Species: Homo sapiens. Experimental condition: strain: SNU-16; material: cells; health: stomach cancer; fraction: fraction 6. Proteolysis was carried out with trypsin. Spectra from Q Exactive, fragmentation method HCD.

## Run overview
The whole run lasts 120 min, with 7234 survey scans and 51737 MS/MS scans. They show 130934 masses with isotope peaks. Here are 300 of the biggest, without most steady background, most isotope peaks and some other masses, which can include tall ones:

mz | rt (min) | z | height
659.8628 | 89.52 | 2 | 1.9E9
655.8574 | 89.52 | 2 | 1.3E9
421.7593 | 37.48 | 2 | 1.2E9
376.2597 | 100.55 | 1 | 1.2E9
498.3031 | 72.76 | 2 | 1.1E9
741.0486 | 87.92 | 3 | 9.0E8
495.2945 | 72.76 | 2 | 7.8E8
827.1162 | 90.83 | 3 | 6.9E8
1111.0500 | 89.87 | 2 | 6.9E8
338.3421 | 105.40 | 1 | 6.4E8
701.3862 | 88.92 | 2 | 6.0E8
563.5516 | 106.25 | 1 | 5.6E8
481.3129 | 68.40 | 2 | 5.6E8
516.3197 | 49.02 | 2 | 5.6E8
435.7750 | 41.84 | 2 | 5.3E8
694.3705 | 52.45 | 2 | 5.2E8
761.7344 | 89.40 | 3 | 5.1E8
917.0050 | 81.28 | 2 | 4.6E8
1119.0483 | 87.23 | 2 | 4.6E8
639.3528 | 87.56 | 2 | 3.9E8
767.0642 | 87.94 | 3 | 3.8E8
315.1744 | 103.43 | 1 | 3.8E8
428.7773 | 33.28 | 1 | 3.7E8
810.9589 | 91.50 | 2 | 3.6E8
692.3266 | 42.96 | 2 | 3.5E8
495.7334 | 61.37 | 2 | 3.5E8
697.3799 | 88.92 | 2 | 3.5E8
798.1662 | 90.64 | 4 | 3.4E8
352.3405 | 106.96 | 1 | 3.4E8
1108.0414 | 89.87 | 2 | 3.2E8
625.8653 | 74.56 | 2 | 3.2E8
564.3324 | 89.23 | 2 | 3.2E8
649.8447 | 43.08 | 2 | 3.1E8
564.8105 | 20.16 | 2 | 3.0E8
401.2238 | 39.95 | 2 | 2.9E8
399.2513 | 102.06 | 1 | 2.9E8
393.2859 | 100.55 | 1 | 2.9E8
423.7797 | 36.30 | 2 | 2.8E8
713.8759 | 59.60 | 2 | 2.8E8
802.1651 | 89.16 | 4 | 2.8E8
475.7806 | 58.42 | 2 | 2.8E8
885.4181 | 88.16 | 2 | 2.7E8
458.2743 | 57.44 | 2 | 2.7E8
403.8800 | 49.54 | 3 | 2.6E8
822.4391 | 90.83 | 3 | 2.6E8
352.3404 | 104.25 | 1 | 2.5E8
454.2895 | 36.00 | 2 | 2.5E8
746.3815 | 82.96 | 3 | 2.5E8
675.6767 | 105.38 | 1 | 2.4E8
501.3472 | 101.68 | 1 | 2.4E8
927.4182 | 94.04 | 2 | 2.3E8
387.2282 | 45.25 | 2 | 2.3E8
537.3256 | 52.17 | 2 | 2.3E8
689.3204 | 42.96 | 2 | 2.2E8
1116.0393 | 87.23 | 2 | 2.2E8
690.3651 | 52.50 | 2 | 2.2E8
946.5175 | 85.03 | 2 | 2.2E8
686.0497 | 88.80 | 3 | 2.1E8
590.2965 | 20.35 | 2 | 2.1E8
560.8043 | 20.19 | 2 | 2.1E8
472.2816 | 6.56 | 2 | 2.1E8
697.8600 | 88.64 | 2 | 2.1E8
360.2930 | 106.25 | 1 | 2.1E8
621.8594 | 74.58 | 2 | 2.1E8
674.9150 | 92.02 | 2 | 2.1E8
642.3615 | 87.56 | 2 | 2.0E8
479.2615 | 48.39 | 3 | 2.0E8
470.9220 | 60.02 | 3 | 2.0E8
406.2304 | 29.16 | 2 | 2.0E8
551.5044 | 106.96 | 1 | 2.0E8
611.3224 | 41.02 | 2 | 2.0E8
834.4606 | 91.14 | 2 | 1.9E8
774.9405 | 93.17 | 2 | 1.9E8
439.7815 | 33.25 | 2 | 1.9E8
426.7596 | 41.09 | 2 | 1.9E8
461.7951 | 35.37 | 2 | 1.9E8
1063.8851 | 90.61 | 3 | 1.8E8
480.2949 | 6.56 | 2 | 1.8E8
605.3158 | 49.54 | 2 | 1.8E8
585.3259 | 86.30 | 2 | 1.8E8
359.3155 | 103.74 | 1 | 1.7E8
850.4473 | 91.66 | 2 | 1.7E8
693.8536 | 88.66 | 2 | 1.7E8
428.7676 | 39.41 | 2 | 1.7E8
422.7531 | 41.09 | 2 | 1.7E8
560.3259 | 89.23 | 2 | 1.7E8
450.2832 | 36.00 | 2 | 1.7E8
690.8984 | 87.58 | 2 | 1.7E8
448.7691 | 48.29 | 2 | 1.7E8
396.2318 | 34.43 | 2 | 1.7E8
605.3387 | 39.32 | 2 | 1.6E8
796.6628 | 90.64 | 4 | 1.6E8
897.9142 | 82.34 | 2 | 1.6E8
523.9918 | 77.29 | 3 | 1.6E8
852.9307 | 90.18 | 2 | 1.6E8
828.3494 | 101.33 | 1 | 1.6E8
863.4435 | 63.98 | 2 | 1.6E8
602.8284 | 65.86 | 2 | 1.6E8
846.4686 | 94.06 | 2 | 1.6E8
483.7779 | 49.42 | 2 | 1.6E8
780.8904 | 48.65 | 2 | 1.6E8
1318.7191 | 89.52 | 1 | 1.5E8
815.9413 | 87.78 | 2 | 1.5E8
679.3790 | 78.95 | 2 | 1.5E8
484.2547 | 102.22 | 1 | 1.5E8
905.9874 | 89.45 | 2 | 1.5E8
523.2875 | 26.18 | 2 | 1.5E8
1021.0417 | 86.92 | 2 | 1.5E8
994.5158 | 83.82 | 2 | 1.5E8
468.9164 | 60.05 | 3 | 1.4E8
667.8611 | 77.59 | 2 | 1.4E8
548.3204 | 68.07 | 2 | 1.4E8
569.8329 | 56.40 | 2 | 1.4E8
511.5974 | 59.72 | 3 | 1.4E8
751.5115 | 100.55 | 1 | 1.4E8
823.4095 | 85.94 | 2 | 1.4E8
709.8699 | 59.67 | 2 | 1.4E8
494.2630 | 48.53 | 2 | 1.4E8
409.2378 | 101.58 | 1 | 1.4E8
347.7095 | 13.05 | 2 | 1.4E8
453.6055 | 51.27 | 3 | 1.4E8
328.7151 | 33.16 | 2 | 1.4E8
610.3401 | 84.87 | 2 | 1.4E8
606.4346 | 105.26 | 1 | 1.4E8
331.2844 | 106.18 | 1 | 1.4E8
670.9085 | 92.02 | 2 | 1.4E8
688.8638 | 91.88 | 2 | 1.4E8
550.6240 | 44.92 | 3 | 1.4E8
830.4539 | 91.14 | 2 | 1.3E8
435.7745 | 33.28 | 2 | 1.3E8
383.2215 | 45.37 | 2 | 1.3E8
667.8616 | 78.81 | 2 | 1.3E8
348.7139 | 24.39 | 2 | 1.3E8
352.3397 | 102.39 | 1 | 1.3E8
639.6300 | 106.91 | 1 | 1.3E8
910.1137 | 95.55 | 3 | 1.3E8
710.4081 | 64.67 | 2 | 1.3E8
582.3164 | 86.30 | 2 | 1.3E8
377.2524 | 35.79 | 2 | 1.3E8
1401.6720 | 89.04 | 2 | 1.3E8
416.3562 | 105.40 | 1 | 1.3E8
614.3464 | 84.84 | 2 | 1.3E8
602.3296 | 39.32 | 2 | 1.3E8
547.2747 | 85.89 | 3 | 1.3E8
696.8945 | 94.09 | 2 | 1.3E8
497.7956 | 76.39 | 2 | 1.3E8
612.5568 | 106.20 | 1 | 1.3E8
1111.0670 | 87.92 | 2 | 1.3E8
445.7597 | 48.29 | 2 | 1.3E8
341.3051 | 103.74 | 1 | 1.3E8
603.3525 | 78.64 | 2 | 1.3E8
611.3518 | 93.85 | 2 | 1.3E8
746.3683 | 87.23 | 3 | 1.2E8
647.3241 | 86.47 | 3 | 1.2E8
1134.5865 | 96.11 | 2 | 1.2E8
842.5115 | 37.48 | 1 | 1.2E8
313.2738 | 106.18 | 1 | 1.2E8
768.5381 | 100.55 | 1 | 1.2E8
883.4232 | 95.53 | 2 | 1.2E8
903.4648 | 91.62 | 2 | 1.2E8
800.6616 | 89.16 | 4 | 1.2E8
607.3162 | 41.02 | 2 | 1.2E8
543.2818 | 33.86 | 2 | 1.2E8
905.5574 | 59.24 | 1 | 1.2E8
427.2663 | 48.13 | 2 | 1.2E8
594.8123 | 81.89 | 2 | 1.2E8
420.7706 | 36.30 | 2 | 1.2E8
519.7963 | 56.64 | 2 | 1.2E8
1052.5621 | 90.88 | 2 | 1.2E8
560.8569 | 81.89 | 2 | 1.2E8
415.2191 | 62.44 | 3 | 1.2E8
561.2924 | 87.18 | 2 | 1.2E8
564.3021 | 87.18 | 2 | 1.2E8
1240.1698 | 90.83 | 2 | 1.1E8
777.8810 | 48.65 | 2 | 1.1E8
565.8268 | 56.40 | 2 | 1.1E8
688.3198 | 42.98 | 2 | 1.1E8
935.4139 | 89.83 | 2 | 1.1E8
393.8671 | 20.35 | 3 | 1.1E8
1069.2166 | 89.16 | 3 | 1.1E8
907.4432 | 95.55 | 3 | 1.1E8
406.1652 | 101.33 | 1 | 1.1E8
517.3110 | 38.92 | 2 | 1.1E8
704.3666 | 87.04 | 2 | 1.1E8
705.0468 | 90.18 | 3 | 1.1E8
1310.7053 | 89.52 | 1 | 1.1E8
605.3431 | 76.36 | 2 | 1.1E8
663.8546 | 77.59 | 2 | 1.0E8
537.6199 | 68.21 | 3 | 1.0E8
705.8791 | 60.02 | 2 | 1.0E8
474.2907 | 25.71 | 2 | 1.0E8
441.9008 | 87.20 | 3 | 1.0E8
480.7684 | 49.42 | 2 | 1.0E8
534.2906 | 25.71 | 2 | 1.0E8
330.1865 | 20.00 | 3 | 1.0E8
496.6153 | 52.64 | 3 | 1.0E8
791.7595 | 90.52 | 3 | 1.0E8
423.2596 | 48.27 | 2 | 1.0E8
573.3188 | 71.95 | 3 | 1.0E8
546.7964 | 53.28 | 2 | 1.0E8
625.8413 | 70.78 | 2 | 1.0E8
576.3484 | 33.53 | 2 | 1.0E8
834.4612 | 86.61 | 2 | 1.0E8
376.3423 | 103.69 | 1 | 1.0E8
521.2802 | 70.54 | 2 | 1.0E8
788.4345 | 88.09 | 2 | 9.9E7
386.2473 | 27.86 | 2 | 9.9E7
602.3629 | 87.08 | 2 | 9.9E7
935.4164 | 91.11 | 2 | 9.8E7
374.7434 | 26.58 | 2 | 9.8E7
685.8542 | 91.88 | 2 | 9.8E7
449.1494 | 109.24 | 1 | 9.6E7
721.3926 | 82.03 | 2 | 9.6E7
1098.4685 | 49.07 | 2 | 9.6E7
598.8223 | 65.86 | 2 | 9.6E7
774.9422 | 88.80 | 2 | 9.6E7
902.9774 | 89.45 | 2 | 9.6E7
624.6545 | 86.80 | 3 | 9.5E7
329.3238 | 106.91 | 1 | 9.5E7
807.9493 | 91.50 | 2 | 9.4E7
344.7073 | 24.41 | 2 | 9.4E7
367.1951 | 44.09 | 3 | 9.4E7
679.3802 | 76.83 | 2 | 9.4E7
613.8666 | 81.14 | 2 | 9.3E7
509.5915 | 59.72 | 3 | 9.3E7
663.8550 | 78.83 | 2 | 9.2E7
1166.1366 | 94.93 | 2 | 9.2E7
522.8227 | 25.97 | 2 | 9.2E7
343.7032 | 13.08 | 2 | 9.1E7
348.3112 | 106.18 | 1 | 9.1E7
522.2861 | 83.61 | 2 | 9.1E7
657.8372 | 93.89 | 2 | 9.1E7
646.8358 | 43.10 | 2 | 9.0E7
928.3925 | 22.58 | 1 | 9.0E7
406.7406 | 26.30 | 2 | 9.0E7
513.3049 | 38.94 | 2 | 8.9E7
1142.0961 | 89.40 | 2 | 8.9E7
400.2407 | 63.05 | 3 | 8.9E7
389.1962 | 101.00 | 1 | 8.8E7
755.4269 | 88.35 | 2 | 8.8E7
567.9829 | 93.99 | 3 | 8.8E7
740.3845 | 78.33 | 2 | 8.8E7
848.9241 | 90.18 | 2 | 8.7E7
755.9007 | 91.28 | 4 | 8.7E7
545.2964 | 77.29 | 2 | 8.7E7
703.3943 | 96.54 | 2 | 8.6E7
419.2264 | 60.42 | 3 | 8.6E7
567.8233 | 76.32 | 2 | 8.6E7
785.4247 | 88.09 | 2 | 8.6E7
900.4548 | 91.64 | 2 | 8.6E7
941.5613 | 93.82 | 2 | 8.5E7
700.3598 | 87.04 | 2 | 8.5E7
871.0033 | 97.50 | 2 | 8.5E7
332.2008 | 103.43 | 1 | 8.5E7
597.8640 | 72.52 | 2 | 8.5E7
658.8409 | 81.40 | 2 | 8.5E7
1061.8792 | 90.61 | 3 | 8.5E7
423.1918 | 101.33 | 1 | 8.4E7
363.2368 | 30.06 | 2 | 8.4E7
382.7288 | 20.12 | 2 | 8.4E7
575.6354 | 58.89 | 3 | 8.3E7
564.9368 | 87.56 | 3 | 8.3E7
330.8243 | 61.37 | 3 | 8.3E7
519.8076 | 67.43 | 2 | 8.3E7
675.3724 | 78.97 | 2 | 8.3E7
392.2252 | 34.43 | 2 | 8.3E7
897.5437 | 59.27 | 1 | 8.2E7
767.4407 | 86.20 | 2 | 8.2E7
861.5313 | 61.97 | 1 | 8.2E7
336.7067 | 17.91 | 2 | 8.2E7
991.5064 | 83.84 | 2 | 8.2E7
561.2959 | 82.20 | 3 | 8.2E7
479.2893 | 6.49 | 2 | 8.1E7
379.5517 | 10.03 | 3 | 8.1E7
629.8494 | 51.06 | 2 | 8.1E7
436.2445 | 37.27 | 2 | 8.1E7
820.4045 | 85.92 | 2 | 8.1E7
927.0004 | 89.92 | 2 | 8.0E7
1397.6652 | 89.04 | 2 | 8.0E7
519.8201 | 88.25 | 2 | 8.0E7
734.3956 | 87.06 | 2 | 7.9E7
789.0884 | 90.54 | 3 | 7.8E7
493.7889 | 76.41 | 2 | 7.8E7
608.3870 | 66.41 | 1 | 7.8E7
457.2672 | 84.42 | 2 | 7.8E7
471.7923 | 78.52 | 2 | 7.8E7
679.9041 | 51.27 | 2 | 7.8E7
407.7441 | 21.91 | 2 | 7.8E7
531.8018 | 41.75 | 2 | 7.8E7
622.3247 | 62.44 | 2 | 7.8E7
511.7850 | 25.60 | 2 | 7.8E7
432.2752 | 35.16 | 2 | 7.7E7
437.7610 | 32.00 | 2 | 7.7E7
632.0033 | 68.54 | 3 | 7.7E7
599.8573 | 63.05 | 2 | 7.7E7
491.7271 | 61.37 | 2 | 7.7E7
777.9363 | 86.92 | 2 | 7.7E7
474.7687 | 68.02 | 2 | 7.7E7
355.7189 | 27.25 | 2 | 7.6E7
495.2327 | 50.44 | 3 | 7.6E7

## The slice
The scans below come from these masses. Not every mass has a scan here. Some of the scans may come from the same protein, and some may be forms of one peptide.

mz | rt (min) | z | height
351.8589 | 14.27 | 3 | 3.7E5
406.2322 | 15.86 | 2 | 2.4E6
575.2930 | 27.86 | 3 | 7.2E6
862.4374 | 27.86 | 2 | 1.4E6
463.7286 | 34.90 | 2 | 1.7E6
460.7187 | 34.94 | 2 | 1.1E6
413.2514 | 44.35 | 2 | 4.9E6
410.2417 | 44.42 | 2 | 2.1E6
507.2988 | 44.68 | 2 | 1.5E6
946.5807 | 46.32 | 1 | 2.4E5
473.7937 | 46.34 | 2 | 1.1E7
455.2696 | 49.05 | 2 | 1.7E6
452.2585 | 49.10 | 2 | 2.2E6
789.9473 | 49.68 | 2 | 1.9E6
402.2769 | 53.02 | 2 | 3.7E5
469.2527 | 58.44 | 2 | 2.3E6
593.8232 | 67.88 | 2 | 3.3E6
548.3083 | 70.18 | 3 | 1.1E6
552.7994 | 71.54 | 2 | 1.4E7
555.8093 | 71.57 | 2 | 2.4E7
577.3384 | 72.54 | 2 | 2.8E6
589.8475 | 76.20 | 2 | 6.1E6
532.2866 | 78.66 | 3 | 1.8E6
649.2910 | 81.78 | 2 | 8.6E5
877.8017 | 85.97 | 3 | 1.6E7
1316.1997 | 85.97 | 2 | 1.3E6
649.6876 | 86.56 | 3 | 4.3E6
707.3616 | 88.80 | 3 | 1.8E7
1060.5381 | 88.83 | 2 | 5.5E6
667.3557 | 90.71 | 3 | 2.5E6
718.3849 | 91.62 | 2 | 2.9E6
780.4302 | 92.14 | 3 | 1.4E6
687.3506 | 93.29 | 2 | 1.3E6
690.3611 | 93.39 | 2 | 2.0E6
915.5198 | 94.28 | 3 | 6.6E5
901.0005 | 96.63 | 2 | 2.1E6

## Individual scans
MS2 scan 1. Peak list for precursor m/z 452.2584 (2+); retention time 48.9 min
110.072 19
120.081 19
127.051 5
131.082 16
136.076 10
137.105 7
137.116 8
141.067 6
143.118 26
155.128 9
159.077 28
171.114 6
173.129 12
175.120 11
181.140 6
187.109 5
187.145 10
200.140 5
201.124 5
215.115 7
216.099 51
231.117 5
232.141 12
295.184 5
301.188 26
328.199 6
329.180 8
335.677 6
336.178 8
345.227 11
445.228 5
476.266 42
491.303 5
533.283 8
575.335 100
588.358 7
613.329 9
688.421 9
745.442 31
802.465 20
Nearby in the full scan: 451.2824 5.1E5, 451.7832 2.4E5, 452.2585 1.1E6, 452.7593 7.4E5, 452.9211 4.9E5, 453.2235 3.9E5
Peak identities: 175.120 [y1], 232.141 [y2], 345.227 [y3], 476.266 [y4], 575.335 [y5], 688.421 [y6], 745.442 [y7], 802.465 [y8], 159.077 [b2], 216.099 [b3], 329.180 [b4], 215.115 [y2-NH3], 328.199 [y3-NH3], 141.067 [b2-H2O], 131.082 [a2], 301.188 [a4], 143.118 [internal GI-CO], 171.114 [internal GI], 231.117 [internal VM]
Peptide candidates: {"TGGIVMLGR": "99%"}

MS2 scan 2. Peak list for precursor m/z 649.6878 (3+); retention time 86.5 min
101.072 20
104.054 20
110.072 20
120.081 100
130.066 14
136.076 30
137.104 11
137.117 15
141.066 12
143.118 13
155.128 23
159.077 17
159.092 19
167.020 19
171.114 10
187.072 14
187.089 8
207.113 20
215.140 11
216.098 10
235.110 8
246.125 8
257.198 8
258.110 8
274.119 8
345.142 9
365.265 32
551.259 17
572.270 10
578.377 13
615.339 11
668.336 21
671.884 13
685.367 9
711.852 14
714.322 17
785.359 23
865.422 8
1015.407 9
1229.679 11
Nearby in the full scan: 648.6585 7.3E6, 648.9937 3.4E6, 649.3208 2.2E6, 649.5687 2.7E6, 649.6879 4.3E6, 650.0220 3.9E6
Peak identities: 155.128 [y1], 365.265 [y3], 1229.679 [y11], 615.339 [y11 2+], 671.884 [y12 2+], 235.110 [b2], 137.117 [y1-H2O], 207.113 [a2], 345.142 [internal SQE], 101.072 [imm(Q)], 110.072 [imm(H)], 120.081 [imm(F)]
Peptide candidates: {"FSQELLSNGELNHLPLK(+8)": "85%", "none of these": "15%"}

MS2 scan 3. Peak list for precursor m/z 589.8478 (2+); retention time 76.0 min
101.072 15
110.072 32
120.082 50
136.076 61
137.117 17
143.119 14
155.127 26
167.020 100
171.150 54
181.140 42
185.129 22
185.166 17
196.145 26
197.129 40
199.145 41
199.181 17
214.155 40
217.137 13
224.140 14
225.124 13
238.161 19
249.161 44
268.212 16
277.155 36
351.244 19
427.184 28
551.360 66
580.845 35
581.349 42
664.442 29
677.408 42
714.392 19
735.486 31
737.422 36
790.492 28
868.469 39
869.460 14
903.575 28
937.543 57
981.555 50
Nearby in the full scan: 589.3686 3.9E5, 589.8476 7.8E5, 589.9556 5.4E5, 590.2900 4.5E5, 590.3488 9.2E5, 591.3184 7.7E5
Peak identities: 181.140 [y1], 238.161 [y2], 351.244 [y3], 551.360 [y5], 664.442 [y6], 735.486 [y7], 937.543 [y9], 224.140 [b2-H2O], 225.124 [b2-NH3], 427.184 [b4-NH3], 101.072 [a1], 214.155 [a2], 580.845 [p-H2O 2+], 581.349 [p-H2O 2+ 13C]
Peptide candidates: {"QLSDAISIIGR(+6)": "99%"}

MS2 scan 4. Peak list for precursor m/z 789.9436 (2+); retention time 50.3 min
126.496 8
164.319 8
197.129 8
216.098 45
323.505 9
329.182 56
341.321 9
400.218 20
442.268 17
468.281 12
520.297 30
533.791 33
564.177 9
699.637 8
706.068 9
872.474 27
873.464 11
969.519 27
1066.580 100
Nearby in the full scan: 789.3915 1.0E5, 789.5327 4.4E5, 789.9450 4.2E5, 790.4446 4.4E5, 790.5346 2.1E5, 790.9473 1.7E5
Peak identities: 520.297 [y5], 872.474 [y9], 969.519 [y10], 1066.580 [y11], 533.791 [y11 2+], 216.098 [b2], 329.182 [b3], 442.268 [b4]
Peptide candidates: {"SQLLAPPPPSAPPGNK(+8)": "90%"}

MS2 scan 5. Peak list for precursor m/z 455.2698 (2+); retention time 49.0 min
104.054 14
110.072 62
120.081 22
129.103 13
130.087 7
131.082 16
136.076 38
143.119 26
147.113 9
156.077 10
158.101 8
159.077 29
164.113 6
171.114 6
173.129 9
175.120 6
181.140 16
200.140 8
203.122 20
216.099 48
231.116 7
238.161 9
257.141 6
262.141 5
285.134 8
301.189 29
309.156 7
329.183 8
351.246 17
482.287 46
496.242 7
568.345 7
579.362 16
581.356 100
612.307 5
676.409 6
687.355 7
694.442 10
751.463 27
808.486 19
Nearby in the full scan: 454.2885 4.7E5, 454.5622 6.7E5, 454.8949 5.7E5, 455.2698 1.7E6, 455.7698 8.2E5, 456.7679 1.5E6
Relative to scan 1, the neutral mass is about 6.02 Da heavier. The peaks in common include that scan's b2, b3 and b4. Shifted by that mass: that scan's y1 to 181.140, y2 to 238.161, y3 to 351.246, y4 to 482.287, y5 to 581.356.
Peak identities: 181.140 [y1], 238.161 [y2], 351.246 [y3], 482.287 [y4], 581.356 [y5], 694.442 [y6], 751.463 [y7], 808.486 [y8], 159.077 [b2], 216.099 [b3], 329.183 [b4], 164.113 [y1-NH3], 131.082 [a2], 301.189 [a4], 143.119 [internal GI-CO], 171.114 [internal GI], 203.122 [internal VM-CO], 231.116 [internal VM], 104.054 [imm(M)]
Peptide candidates: {"TGGIVMLGR(+6)": "99%"}

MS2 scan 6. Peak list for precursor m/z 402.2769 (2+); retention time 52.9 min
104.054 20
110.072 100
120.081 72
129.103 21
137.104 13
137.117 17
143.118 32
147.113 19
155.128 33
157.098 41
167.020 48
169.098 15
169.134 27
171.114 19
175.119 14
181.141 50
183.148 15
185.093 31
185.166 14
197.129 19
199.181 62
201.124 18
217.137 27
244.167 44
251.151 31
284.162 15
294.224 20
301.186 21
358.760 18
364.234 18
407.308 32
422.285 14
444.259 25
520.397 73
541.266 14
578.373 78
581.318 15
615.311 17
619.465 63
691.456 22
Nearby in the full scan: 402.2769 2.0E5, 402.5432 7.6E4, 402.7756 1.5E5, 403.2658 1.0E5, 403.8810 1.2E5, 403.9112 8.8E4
Peak identities: 181.141 [y1], 294.224 [y2], 407.308 [y3], 520.397 [y4], 619.465 [y5], 358.760 [y6 2+], 185.093 [b2], 284.162 [b3], 157.098 [a2]
Peptide candidates: {"SPVILLR(+6)": "99%"}

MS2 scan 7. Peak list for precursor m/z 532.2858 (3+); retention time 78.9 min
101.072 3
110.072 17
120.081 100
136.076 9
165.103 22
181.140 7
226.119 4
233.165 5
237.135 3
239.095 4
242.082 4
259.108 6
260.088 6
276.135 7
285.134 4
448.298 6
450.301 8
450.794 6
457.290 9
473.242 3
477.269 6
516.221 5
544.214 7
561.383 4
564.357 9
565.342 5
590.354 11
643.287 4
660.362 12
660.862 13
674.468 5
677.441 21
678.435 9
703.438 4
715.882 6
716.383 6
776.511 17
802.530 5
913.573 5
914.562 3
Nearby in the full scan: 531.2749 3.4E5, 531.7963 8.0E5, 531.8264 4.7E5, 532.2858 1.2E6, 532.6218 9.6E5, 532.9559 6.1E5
Peak identities: 181.140 [y1], 564.357 [y5], 677.441 [y6], 776.511 [y7], 913.573 [y8], 457.290 [y8 2+], 660.362 [y12 2+], 276.135 [b2], 715.882 [y13-NH3 2+], 259.108 [b2-NH3], 237.135 [internal HV], 260.088 [internal SGD], 285.134 [internal FH], 101.072 [imm(Q)], 110.072 [imm(H)], 120.081 [imm(F)], 660.862 [y12 2+ 13C], 716.383 [y13-NH3 2+ 13C]
Peptide candidates: {"FQSGDFHVINGVLR(+6)": "90%"}

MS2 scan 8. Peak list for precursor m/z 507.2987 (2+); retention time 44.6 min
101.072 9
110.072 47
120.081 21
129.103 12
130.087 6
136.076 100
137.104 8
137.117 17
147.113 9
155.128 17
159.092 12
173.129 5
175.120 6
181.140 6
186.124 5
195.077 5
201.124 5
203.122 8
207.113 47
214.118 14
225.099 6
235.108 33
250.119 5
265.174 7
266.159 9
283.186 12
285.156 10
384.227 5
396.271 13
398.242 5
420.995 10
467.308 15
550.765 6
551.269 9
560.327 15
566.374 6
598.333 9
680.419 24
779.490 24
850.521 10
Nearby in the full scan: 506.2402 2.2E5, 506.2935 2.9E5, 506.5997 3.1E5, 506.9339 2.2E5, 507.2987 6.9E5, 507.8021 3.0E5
Peak identities: 155.128 [y1], 283.186 [y2], 396.271 [y3], 467.308 [y4], 566.374 [y5], 680.419 [y6], 779.490 [y7], 850.521 [y8], 235.108 [b2], 137.117 [y1-H2O], 265.174 [y2-H2O], 266.159 [y2-NH3], 207.113 [a2], 186.124 [internal VN-CO], 214.118 [internal VN], 285.156 [internal AVN], 384.227 [internal AVNV], 398.242 [internal NVAL], 101.072 [imm(Q)], 136.076 [imm(Y)]
Peptide candidates: {"YAVNVALQK(+8)": "99%"}

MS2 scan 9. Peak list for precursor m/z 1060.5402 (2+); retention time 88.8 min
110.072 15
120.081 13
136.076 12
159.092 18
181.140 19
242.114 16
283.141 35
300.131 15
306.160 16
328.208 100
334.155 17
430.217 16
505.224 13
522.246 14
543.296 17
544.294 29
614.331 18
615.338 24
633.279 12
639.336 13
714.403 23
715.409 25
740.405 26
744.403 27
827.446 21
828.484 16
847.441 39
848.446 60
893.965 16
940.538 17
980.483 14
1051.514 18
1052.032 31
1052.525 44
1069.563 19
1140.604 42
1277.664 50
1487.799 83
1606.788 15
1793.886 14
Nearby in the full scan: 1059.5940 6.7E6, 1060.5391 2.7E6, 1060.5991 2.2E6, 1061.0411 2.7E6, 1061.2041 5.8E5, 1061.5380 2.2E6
Peak identities: 181.140 [y1], 328.208 [y2], 740.405 [y6], 1069.563 [y9], 1140.604 [y10], 1277.664 [y11], 639.336 [y11 2+], 1487.799 [y13], 744.403 [y13 2+], 893.965 [y16 2+], 334.155 [b2], 505.224 [b4], 633.279 [b5], 980.483 [b8], 1051.514 [b9], 306.160 [a2], 1052.032 [p-NH3 2+], 283.141 [internal GQP], 300.131 [internal NGQ], 110.072 [imm(H)], 120.081 [imm(F)], 159.092 [imm(W)], 1052.525 [p-NH3 2+ 13C]
Peptide candidates: {"WFNGQPIHAELSPVTDFR(+6)": "99%"}

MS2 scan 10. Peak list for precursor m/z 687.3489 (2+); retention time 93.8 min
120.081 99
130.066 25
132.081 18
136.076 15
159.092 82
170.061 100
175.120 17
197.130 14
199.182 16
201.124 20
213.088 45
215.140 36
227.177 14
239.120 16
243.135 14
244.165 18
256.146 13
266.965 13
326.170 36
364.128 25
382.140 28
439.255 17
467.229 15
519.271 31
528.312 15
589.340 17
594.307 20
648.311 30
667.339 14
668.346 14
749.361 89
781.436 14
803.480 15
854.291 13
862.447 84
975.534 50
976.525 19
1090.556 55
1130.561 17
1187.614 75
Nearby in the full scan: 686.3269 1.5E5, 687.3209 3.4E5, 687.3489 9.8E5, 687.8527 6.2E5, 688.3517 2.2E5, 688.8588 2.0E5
Peak identities: 175.120 [y1], 519.271 [y4], 648.311 [y5], 749.361 [y6], 862.447 [y7], 975.534 [y8], 1090.556 [y9], 1187.614 [y10], 594.307 [y10 2+], 256.146 [a2], 197.130 [internal LT-H2O], 199.182 [internal LL-CO], 213.088 [internal PD], 215.140 [internal LT], 227.177 [internal LL], 326.170 [internal PDL], 439.255 [internal PDLL], 159.092 [imm(W)]
Peptide candidates: {"WPDLLTEMVNR": "99%"}

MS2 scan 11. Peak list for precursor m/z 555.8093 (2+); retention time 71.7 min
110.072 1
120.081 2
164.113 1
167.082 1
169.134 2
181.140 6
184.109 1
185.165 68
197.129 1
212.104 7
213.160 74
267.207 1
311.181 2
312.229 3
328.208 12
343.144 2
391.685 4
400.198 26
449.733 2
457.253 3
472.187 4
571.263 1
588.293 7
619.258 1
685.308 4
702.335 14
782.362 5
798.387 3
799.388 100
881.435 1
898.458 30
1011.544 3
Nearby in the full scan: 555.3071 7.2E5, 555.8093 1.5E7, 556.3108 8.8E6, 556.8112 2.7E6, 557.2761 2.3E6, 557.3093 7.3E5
Peak identities: 181.140 [y1], 328.208 [y2], 457.253 [y3], 588.293 [y4], 702.335 [y5], 799.388 [y6], 400.198 [y6 2+], 898.458 [y7], 449.733 [y7 2+], 1011.544 [y8], 213.160 [b2], 312.229 [b3], 164.113 [y1-NH3], 311.181 [y2-NH3], 571.263 [y4-NH3], 685.308 [y5-NH3], 782.362 [y6-NH3], 391.685 [y6-NH3 2+], 881.435 [y7-NH3], 185.165 [a2], 169.134 [internal VP-CO], 184.109 [internal PN-CO], 197.129 [internal VP], 212.104 [internal PN], 343.144 [internal PNM], 472.187 [internal PNME], 619.258 [internal PNMEF], 120.081 [imm(F)]
Peptide candidates: {"VIVPNMEFR(+6)": "99%"}

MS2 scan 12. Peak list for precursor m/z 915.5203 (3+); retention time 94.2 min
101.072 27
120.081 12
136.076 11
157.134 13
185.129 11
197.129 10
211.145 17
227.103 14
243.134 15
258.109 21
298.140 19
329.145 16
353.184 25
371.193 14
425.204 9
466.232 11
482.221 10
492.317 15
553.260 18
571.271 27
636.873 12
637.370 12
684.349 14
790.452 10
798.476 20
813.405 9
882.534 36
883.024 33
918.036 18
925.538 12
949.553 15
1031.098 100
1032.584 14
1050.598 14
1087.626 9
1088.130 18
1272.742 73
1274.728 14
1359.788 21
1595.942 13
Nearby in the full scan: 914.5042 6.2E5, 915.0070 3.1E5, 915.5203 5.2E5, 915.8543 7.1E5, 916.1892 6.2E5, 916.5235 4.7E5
Peak identities: 925.538 [y9], 1272.742 [y12], 636.873 [y12 2+], 1595.942 [y15], 798.476 [y15 2+], 882.534 [y17 2+], 918.036 [y18 2+], 1031.098 [y20 2+], 1087.626 [y21 2+], 243.134 [b2], 371.193 [b3], 571.271 [b5], 684.349 [b6], 353.184 [b3-H2O], 482.221 [b4-H2O], 553.260 [b5-H2O], 157.134 [internal AL-CO], 185.129 [internal AL], 211.145 [internal LP], 227.103 [internal PE], 258.109 [internal QE], 298.140 [internal PEA], 329.145 [internal QEA], 466.232 [internal PEAPA], 492.317 [internal PAPLL], 101.072 [imm(Q)], 637.370 [y12 2+ 13C], 1088.130 [y21 2+ 13C]
Peptide candidates: {"ELQEALPEAPAPLLPHITATSLLGTR(+6)": "90%"}

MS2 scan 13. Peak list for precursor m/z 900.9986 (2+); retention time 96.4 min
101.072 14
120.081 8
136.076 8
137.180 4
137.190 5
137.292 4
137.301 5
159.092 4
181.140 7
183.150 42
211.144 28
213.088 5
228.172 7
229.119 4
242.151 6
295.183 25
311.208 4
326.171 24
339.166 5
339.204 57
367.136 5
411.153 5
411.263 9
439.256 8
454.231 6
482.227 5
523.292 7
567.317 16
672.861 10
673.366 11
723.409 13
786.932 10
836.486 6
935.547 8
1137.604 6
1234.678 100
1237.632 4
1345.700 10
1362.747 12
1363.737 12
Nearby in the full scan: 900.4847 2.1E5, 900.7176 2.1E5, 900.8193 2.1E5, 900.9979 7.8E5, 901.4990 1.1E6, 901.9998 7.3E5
Peak identities: 181.140 [y1], 295.183 [y2], 523.292 [y4], 723.409 [y6], 836.486 [y7], 935.547 [y8], 1137.604 [y10], 1234.678 [y11], 1362.747 [y12], 786.932 [y14 2+], 229.119 [b2], 326.171 [b3], 439.256 [b4], 567.317 [b5], 1345.700 [y12-NH3], 672.861 [y12-H2O 2+], 673.366 [y12-NH3 2+], 411.263 [a4], 183.150 [internal PI-CO], 211.144 [internal PI], 213.088 [internal DP], 242.151 [internal IQ], 339.204 [internal PIQ], 454.231 [internal DPIQ], 101.072 [imm(Q)]
Peptide candidates: {"LDPIQPSDVLSLLDNR(+6)": "99%"}

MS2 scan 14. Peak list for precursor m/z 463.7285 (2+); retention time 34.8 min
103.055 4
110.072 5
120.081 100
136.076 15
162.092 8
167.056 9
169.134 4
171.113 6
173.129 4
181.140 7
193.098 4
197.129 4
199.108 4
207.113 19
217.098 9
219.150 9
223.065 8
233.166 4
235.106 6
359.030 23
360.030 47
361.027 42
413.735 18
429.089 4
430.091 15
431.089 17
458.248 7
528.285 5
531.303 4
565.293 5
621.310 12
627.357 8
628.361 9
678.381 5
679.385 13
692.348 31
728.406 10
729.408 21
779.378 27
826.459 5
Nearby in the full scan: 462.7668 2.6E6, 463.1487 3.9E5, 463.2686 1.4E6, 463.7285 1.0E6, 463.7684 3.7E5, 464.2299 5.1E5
Peak identities: 181.140 [y1], 458.248 [y3], 621.310 [y4], 692.348 [y5], 779.378 [y6], 235.106 [b2], 217.098 [b2-H2O], 207.113 [a2], 120.081 [imm(F)], 136.076 [imm(Y)]
Peptide candidates: {"FSAYNYR(+6)": "99%"}

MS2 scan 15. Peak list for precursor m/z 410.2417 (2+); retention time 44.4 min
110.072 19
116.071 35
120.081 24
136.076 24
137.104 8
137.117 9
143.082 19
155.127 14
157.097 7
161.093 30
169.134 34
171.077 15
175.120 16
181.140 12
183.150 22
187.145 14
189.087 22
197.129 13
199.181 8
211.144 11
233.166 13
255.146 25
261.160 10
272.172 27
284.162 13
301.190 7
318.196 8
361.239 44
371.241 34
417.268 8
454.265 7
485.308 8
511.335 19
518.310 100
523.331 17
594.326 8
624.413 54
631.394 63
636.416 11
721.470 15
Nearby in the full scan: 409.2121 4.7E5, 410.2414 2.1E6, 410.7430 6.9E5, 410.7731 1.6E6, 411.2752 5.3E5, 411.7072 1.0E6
Peak identities: 175.120 [y1], 272.172 [y2], 371.241 [y3], 518.310 [y4], 631.394 [y5], 189.087 [b2], 255.146 [y2-NH3], 171.077 [b2-H2O], 284.162 [b3-H2O], 161.093 [a2], 169.134 [internal VP-CO], 197.129 [internal VP], 233.166 [internal LF-CO], 261.160 [internal LF], 120.081 [imm(F)]
Peptide candidates: {"STLFVPR": "98%"}

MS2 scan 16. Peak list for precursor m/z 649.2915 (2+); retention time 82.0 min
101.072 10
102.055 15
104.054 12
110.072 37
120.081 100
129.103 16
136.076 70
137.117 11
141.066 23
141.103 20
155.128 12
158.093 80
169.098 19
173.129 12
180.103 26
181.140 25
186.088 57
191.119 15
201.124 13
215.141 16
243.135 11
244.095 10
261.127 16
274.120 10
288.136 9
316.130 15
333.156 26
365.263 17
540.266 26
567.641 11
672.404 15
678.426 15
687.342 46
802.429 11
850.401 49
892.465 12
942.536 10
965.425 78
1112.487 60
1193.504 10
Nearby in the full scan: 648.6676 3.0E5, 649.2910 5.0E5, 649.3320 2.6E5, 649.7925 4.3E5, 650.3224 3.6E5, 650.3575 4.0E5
Peak identities: 181.140 [y1], 540.266 [y4], 687.342 [y5], 850.401 [y6], 965.425 [y7], 1112.487 [y8], 186.088 [b2], 333.156 [b3], 316.130 [b3-NH3], 158.093 [a2], 104.054 [imm(M)], 120.081 [imm(F)], 136.076 [imm(Y)]
Peptide candidates: {"NAFDYFNNMR(+6)": "99%"}

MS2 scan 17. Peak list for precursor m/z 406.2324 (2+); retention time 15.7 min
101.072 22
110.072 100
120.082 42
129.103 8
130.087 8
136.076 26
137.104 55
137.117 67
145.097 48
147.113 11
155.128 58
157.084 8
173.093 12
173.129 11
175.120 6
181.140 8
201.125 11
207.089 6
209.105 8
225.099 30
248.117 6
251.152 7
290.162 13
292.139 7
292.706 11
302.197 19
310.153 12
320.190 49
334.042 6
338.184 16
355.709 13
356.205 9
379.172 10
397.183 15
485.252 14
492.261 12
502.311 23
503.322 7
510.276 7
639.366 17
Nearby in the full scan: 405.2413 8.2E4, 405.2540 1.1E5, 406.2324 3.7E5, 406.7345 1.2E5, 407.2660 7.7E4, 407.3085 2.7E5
Peak identities: 155.128 [y1], 302.197 [y2], 502.311 [y4], 639.366 [y5], 320.190 [y5 2+], 355.709 [y6 2+], 173.093 [b2], 310.153 [b3], 397.183 [b4], 510.276 [b5], 137.117 [y1-H2O], 292.139 [b3-H2O], 379.172 [b4-H2O], 492.261 [b5-H2O], 145.097 [a2], 173.129 [internal SL-CO], 201.125 [internal SL], 207.089 [internal HS-H2O], 209.105 [internal AH], 225.099 [internal HS], 338.184 [internal HSL], 485.252 [internal HSLF], 110.072 [imm(H)], 120.082 [imm(F)]
Peptide candidates: {"TAHSLFK(+8)": "99%"}

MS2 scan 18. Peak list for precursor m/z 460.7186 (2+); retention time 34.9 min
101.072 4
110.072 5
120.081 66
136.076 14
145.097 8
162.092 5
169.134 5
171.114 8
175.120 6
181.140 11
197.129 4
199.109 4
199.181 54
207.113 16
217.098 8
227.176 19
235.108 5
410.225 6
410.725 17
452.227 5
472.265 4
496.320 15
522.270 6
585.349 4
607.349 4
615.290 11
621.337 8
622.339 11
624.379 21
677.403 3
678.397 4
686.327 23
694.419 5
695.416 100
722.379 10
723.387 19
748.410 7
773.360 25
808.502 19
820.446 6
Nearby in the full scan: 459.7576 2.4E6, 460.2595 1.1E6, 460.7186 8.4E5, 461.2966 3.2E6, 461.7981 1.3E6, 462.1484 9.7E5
Compared with scan 14, the neutral mass is about 6.02 Da lighter. Recurring here: scan 14's b2. Shifted by that mass: scan 14's y1 to 175.120, y3 to 452.227, y4 to 615.290, y5 to 686.327, y6 to 773.360.
Peak identities: 175.120 [y1], 452.227 [y3], 615.290 [y4], 686.327 [y5], 773.360 [y6], 235.108 [b2], 217.098 [b2-H2O], 207.113 [a2], 120.081 [imm(F)], 136.076 [imm(Y)]
Peptide candidates: {"FSAYNYR": "98%"}

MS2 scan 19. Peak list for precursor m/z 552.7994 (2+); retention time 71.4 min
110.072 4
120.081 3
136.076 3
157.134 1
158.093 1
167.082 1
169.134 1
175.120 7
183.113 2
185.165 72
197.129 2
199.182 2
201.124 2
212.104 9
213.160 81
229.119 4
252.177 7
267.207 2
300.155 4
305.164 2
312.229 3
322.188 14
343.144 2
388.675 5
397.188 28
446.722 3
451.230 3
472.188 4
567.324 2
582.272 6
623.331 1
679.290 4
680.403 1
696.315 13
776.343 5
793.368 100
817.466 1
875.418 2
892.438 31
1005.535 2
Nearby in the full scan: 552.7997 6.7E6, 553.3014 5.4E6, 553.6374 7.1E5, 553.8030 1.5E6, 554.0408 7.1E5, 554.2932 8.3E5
Against scan 11, the neutral mass is about 6.02 Da lighter. Shared peaks include scan 11's b2 and b3. Shifted by that mass: that scan's y1 to 175.120, y2 to 322.188, y3 to 451.230, y4 to 582.272, y5 to 696.315.
Peak identities: 175.120 [y1], 322.188 [y2], 451.230 [y3], 582.272 [y4], 696.315 [y5], 793.368 [y6], 397.188 [y6 2+], 892.438 [y7], 446.722 [y7 2+], 213.160 [b2], 312.229 [b3], 158.093 [y1-NH3], 305.164 [y2-NH3], 679.290 [y5-NH3], 776.343 [y6-NH3], 388.675 [y6-NH3 2+], 875.418 [y7-NH3], 185.165 [a2], 169.134 [internal VP-CO], 197.129 [internal VP], 212.104 [internal PN], 343.144 [internal PNM], 472.188 [internal PNME], 120.081 [imm(F)]
Peptide candidates: {"VIVPNMEFR": "99%"}

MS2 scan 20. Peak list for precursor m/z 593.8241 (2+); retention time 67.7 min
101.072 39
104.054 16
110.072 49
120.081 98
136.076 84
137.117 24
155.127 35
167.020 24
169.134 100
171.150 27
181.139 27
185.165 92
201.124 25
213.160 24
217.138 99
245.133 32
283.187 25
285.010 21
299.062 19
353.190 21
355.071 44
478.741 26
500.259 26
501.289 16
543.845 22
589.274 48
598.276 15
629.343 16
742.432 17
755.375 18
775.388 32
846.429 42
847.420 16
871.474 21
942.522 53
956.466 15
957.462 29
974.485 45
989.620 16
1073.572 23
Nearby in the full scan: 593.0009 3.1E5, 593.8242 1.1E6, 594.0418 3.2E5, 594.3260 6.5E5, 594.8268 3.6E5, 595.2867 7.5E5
Peak identities: 155.127 [y1], 283.187 [y2], 501.289 [y4], 629.343 [y5], 742.432 [y6], 871.474 [y7], 942.522 [y8], 1073.572 [y9], 245.133 [b2], 137.117 [y1-H2O], 217.138 [a2], 101.072 [imm(Q)], 104.054 [imm(M)], 120.081 [imm(F)]
Peptide candidates: {"IMAELQAFQK(+8)": "99%"}

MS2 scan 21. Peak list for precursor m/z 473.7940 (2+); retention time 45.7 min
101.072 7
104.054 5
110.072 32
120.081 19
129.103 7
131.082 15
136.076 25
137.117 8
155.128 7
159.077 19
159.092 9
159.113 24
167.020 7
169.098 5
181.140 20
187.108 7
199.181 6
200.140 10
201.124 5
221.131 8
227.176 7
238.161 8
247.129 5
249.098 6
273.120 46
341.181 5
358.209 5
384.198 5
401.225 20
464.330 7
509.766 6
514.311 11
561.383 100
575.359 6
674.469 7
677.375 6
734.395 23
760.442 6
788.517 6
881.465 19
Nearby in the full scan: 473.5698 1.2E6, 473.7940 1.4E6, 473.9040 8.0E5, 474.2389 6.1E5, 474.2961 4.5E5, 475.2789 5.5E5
Peak identities: 181.140 [y1], 464.330 [y4], 561.383 [y5], 674.469 [y6], 788.517 [y7], 159.077 [b2], 273.120 [b3], 131.082 [a2], 169.098 [internal PA]
Peptide candidates: {"TGNIPALVR(+6)": "99%"}

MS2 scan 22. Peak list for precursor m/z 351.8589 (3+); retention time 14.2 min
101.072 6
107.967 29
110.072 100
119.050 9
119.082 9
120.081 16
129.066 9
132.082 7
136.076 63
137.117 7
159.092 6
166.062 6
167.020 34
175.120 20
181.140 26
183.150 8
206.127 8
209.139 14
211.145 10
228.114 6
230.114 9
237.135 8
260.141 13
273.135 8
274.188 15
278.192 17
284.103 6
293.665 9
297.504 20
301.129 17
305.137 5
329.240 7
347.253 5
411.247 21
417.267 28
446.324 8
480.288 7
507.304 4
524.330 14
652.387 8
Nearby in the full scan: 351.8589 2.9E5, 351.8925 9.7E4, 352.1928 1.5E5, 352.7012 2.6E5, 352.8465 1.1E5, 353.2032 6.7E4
Peak identities: 175.120 [y1], 274.188 [y2], 411.247 [y3], 206.127 [y3 2+], 524.330 [y4], 652.387 [y5], 297.504 [y7 3+], 301.129 [b2], 507.304 [y4-NH3], 273.135 [a2], 209.139 [internal HV-CO], 230.114 [internal TQ], 237.135 [internal HV], 101.072 [imm(Q)], 110.072 [imm(H)], 136.076 [imm(Y)]
Peptide candidates: {"YHTQIHVR": "99%"}

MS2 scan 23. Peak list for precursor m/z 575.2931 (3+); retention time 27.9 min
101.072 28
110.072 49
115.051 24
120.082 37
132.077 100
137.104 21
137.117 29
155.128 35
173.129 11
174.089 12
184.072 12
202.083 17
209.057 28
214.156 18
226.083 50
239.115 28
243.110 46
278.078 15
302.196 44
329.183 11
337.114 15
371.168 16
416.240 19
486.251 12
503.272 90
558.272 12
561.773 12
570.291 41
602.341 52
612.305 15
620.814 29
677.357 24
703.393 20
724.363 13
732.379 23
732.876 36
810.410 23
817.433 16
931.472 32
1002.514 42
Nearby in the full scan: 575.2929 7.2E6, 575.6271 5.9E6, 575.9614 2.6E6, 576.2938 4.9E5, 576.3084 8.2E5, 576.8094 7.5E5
Peak identities: 155.128 [y1], 302.196 [y2], 416.240 [y3], 503.272 [y4], 602.341 [y5], 703.393 [y6], 817.433 [y7], 931.472 [y8], 1002.514 [y9], 570.291 [y10 2+], 620.814 [y11 2+], 677.357 [y12 2+], 243.110 [b2], 371.168 [b3], 561.773 [b10 2+], 137.117 [y1-H2O], 486.251 [y4-NH3], 612.305 [y11-NH3 2+], 732.379 [y13-H2O 2+], 732.876 [y13-NH3 2+], 226.083 [b2-NH3], 174.089 [internal SN-CO], 184.072 [internal SN-H2O], 202.083 [internal SN], 239.115 [internal TH], 101.072 [imm(Q)], 110.072 [imm(H)], 120.082 [imm(F)]
Peptide candidates: {"NQQITHANNTVSNFK(+8)": "99%"}

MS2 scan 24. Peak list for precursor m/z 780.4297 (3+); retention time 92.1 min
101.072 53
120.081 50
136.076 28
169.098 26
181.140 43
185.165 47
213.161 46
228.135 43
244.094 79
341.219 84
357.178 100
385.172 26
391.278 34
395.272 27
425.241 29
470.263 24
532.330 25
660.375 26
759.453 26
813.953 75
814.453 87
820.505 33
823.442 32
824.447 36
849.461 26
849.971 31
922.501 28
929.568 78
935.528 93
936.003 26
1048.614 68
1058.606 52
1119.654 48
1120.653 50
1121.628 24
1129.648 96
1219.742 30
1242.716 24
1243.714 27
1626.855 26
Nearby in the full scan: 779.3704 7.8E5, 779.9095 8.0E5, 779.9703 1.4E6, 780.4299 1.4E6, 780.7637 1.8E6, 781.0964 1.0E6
Peak identities: 181.140 [y1], 395.272 [y3], 532.330 [y4], 759.453 [y6], 929.568 [y8], 1058.606 [y9], 1129.648 [y10], 1242.716 [y11], 813.953 [y15 2+], 849.461 [y16 2+], 244.094 [b2], 357.178 [b3], 470.263 [b4], 101.072 [a1], 169.098 [internal AP], 228.135 [internal LN], 341.219 [internal LNL], 385.172 [internal PASE], 814.453 [y15 2+ 13C], 1243.714 [y11 13C]
Peptide candidates: {"QDLLTAAPASEIAEGLNLHTIR(+6)": "98%"}

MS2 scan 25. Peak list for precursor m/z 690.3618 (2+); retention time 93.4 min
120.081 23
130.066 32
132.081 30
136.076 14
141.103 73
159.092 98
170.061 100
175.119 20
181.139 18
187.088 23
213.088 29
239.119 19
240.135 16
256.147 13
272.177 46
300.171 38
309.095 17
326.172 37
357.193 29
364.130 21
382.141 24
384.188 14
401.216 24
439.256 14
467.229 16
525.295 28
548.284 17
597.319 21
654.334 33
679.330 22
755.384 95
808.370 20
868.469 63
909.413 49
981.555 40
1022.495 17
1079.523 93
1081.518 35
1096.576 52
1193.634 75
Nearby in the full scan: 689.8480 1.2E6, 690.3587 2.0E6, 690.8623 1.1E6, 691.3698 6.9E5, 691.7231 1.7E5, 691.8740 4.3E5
Compared with scan 10, this peptide measures about 6.03 Da heavier. Shifted by that mass: that scan's y1 to 181.139, y4 to 525.295, y5 to 654.334, y6 to 755.384, y7 to 868.469.
Peak identities: 181.139 [y1], 525.295 [y4], 654.334 [y5], 755.384 [y6], 868.469 [y7], 981.555 [y8], 1096.576 [y9], 1193.634 [y10], 597.319 [y10 2+], 256.147 [a2], 326.172 [internal PDL], 439.256 [internal PDLL], 159.092 [imm(W)]
Peptide candidates: {"WPDLLTEMVNR(+6)": "99%"}

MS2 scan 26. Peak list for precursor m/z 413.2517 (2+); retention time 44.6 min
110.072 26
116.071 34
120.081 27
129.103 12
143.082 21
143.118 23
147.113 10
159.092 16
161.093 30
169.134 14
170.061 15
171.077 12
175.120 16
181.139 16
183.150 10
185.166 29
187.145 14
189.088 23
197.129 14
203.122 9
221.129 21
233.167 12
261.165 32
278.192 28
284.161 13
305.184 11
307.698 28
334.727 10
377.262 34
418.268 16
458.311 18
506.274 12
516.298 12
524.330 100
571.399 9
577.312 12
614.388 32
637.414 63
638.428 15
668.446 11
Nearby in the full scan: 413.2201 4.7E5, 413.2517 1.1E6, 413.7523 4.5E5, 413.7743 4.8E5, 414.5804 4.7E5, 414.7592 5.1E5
Against scan 15, this peptide measures about 6.02 Da heavier. Recurring here: that scan's b2. Moved by the same mass: that scan's y1 to 181.139, y2 to 278.192, y3 to 377.262, y4 to 524.330, y5 to 637.414.
Peak identities: 181.139 [y1], 278.192 [y2], 377.262 [y3], 524.330 [y4], 637.414 [y5], 189.088 [b2], 261.165 [y2-NH3], 171.077 [b2-H2O], 284.161 [b3-H2O], 161.093 [a2], 169.134 [internal VP-CO], 197.129 [internal VP], 120.081 [imm(F)]
Peptide candidates: {"STLFVPR(+6)": "99%"}

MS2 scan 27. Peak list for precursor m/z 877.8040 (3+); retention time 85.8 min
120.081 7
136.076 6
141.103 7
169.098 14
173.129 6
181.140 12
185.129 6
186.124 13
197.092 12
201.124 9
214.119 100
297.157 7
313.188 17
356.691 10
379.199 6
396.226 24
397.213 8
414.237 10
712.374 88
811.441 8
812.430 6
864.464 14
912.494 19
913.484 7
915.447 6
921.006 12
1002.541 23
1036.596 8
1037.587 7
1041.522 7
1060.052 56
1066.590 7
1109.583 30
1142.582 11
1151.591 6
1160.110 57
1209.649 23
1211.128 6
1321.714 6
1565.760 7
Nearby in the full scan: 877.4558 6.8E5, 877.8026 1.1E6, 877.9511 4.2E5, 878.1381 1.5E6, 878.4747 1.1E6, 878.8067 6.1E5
Peak identities: 181.140 [y1], 397.213 [y3], 712.374 [y6], 356.691 [y6 2+], 811.441 [y7], 912.494 [y8], 1041.522 [y9], 1142.582 [y10], 864.464 [y16 2+], 921.006 [y17 2+], 1002.541 [y18 2+], 1060.052 [y19 2+], 1109.583 [y20 2+], 1160.110 [y21 2+], 1209.649 [y22 2+], 214.119 [b2], 313.188 [b3], 414.237 [b4], 1066.590 [b9], 1321.714 [b12], 379.199 [y3-H2O], 1151.591 [y21-NH3 2+], 197.092 [b2-NH3], 396.226 [b4-H2O], 186.124 [a2], 141.103 [internal PA-CO], 169.098 [internal PA], 173.129 [internal VT-CO], 201.124 [internal VT], 120.081 [imm(F)], 136.076 [imm(Y)]
Peptide candidates: {"VNVTVDYIR(+6)PASPATETVPAFSER(+6)": "99%"}

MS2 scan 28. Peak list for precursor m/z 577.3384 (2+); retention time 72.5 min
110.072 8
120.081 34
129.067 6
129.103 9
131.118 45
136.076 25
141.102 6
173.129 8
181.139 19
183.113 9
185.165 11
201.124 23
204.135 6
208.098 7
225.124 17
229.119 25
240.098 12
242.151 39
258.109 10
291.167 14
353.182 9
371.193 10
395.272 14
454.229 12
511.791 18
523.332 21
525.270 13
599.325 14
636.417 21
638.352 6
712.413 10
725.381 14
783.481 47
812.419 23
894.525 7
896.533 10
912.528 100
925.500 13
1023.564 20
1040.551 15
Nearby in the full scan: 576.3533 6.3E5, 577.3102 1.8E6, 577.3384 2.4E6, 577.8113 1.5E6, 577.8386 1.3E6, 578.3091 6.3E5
Peak identities: 181.139 [y1], 395.272 [y3], 523.332 [y4], 636.417 [y5], 783.481 [y6], 912.528 [y7], 242.151 [b2], 371.193 [b3], 894.525 [y7-H2O], 1023.564 [y8-NH3], 511.791 [y8-H2O 2+], 225.124 [b2-NH3], 353.182 [b3-H2O], 240.098 [internal QE-H2O], 258.109 [internal QE], 120.081 [imm(F)]
Peptide candidates: {"LQEFLQTLR(+6)": "99%"}

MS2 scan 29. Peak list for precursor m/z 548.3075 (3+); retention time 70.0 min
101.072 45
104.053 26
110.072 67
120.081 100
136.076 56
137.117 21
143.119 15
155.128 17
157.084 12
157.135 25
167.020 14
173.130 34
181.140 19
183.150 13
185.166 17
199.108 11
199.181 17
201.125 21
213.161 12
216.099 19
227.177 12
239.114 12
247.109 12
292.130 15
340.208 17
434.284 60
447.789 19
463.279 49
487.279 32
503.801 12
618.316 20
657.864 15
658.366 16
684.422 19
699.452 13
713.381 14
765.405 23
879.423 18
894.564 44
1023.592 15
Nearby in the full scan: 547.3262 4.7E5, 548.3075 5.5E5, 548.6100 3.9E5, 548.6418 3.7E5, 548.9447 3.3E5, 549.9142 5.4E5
Peak identities: 181.140 [y1], 434.284 [y4], 684.422 [y6], 894.564 [y8], 447.789 [y8 2+], 1023.592 [y9], 657.864 [y11 2+], 765.405 [y13 2+], 201.125 [b2], 503.801 [y9-NH3 2+], 713.381 [y12-NH3 2+], 173.130 [a2], 216.099 [internal SQ], 292.130 [internal QY], 101.072 [imm(Q)], 110.072 [imm(H)], 136.076 [imm(Y)], 658.366 [y11 2+ 13C]
Peptide candidates: {"LSQYQEPLHLPGVR(+6)": "99%"}

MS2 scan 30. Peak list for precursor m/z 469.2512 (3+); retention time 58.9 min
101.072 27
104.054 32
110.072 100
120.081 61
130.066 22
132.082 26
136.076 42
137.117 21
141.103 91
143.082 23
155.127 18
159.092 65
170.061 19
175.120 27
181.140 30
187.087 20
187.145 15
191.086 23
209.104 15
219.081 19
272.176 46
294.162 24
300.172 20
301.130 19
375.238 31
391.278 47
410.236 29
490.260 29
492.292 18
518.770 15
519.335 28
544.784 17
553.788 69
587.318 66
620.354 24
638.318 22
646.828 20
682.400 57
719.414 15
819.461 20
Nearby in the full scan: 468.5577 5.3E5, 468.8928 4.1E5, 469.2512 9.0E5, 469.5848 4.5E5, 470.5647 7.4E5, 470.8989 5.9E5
Peak identities: 181.140 [y1], 391.278 [y3], 519.335 [y4], 682.400 [y5], 819.461 [y6], 410.236 [y6 2+], 553.788 [y9 2+], 646.828 [y10 2+], 300.172 [b2], 544.784 [y9-H2O 2+], 638.318 [y10-NH3 2+], 272.176 [a2], 301.130 [internal HY], 101.072 [imm(Q)], 110.072 [imm(H)], 136.076 [imm(Y)], 159.092 [imm(W)]
Peptide candidates: {"LWATDHYQPLR(+6)": "99%"}

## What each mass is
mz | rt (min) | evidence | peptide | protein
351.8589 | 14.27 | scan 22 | YHTQIHVR | WDR44
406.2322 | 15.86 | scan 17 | TAHSLFK(+8) | CSE1L
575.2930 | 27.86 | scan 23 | NQQITHANNTVSNFK(+8) | HSPH1
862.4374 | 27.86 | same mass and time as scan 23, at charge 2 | NQQITHANNTVSNFK(+8) | HSPH1
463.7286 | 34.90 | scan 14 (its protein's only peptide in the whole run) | FSAYNYR(+6) | LYRM4 (rests on one peptide)
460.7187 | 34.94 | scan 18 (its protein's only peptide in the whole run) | FSAYNYR | LYRM4 (rests on one peptide)
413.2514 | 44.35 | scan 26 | STLFVPR(+6) | PEPD
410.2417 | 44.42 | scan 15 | STLFVPR | PEPD
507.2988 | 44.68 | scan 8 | YAVNVALQK(+8) | FANCI
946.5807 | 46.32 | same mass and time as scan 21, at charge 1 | TGNIPALVR(+6) | CSE1L
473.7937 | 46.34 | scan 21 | TGNIPALVR(+6) | CSE1L
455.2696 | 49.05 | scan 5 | TGGIVMLGR(+6) | AACS
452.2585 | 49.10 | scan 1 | TGGIVMLGR | AACS
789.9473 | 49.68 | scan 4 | SQLLAPPPPSAPPGNK(+8) | YLPM1
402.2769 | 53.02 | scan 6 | SPVILLR(+6) | FANCI
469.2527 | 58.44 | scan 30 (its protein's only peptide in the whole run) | LWATDHYQPLR(+6) | TAF5 (rests on one peptide)
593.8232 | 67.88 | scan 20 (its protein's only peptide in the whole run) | IMAELQAFQK(+8) | KIAA1217 (rests on one peptide)
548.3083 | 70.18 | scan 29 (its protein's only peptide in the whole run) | LSQYQEPLHLPGVR(+6) | PCCA (rests on one peptide)
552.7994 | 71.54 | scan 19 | VIVPNMEFR | CSE1L
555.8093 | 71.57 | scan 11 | VIVPNMEFR(+6) | CSE1L
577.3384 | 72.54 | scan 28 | LQEFLQTLR(+6) | FANCI
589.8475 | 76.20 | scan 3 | QLSDAISIIGR(+6) | CSE1L
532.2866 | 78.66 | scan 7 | FQSGDFHVINGVLR(+6) | CSE1L
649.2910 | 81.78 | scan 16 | NAFDYFNNMR(+6) | WDR44
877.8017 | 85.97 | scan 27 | VNVTVDYIR(+6)PASPATETVPAFSER(+6) | SND1
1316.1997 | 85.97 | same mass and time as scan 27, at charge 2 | VNVTVDYIR(+6)PASPATETVPAFSER(+6) | SND1
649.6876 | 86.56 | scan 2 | FSQELLSNGELNHLPLK(+8) | UBTF
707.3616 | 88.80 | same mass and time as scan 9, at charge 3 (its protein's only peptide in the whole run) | WFNGQPIHAELSPVTDFR(+6) | U2AF1 (rests on one peptide)
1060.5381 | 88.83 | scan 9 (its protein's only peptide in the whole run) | WFNGQPIHAELSPVTDFR(+6) | U2AF1 (rests on one peptide)
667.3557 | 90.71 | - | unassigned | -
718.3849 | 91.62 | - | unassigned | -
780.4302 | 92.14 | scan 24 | QDLLTAAPASEIAEGLNLHTIR(+6) | ARL3
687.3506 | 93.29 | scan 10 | WPDLLTEMVNR | CSE1L
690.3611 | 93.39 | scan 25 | WPDLLTEMVNR(+6) | CSE1L
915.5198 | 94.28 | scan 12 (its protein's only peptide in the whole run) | ELQEALPEAPAPLLPHITATSLLGTR(+6) | BCL2L13 (rests on one peptide)
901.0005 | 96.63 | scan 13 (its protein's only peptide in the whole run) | LDPIQPSDVLSLLDNR(+6) | QSOX2 (rests on one peptide)

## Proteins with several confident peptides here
- Scans 3, 7, 10, 11, 17, 19, 21 and 25: 6 peptides of Exportin-2 (CSE1L, P55060). These scans cover residues 110-120, 127-158, 347-355 and 698-706 of its 971 residues.
- Scans 6, 8 and 28: 3 peptides of Fanconi anemia group I protein (FANCI, Q9NVI1). These scans cover residues 17-25, 841-849 and 1041-1047 of its 1328 residues.
- Scans 16 and 22: 2 peptides of WD repeat-containing protein 44 (WDR44, Q5JSH3). These scans cover residues 542-551 and 726-733 of its 913 residues.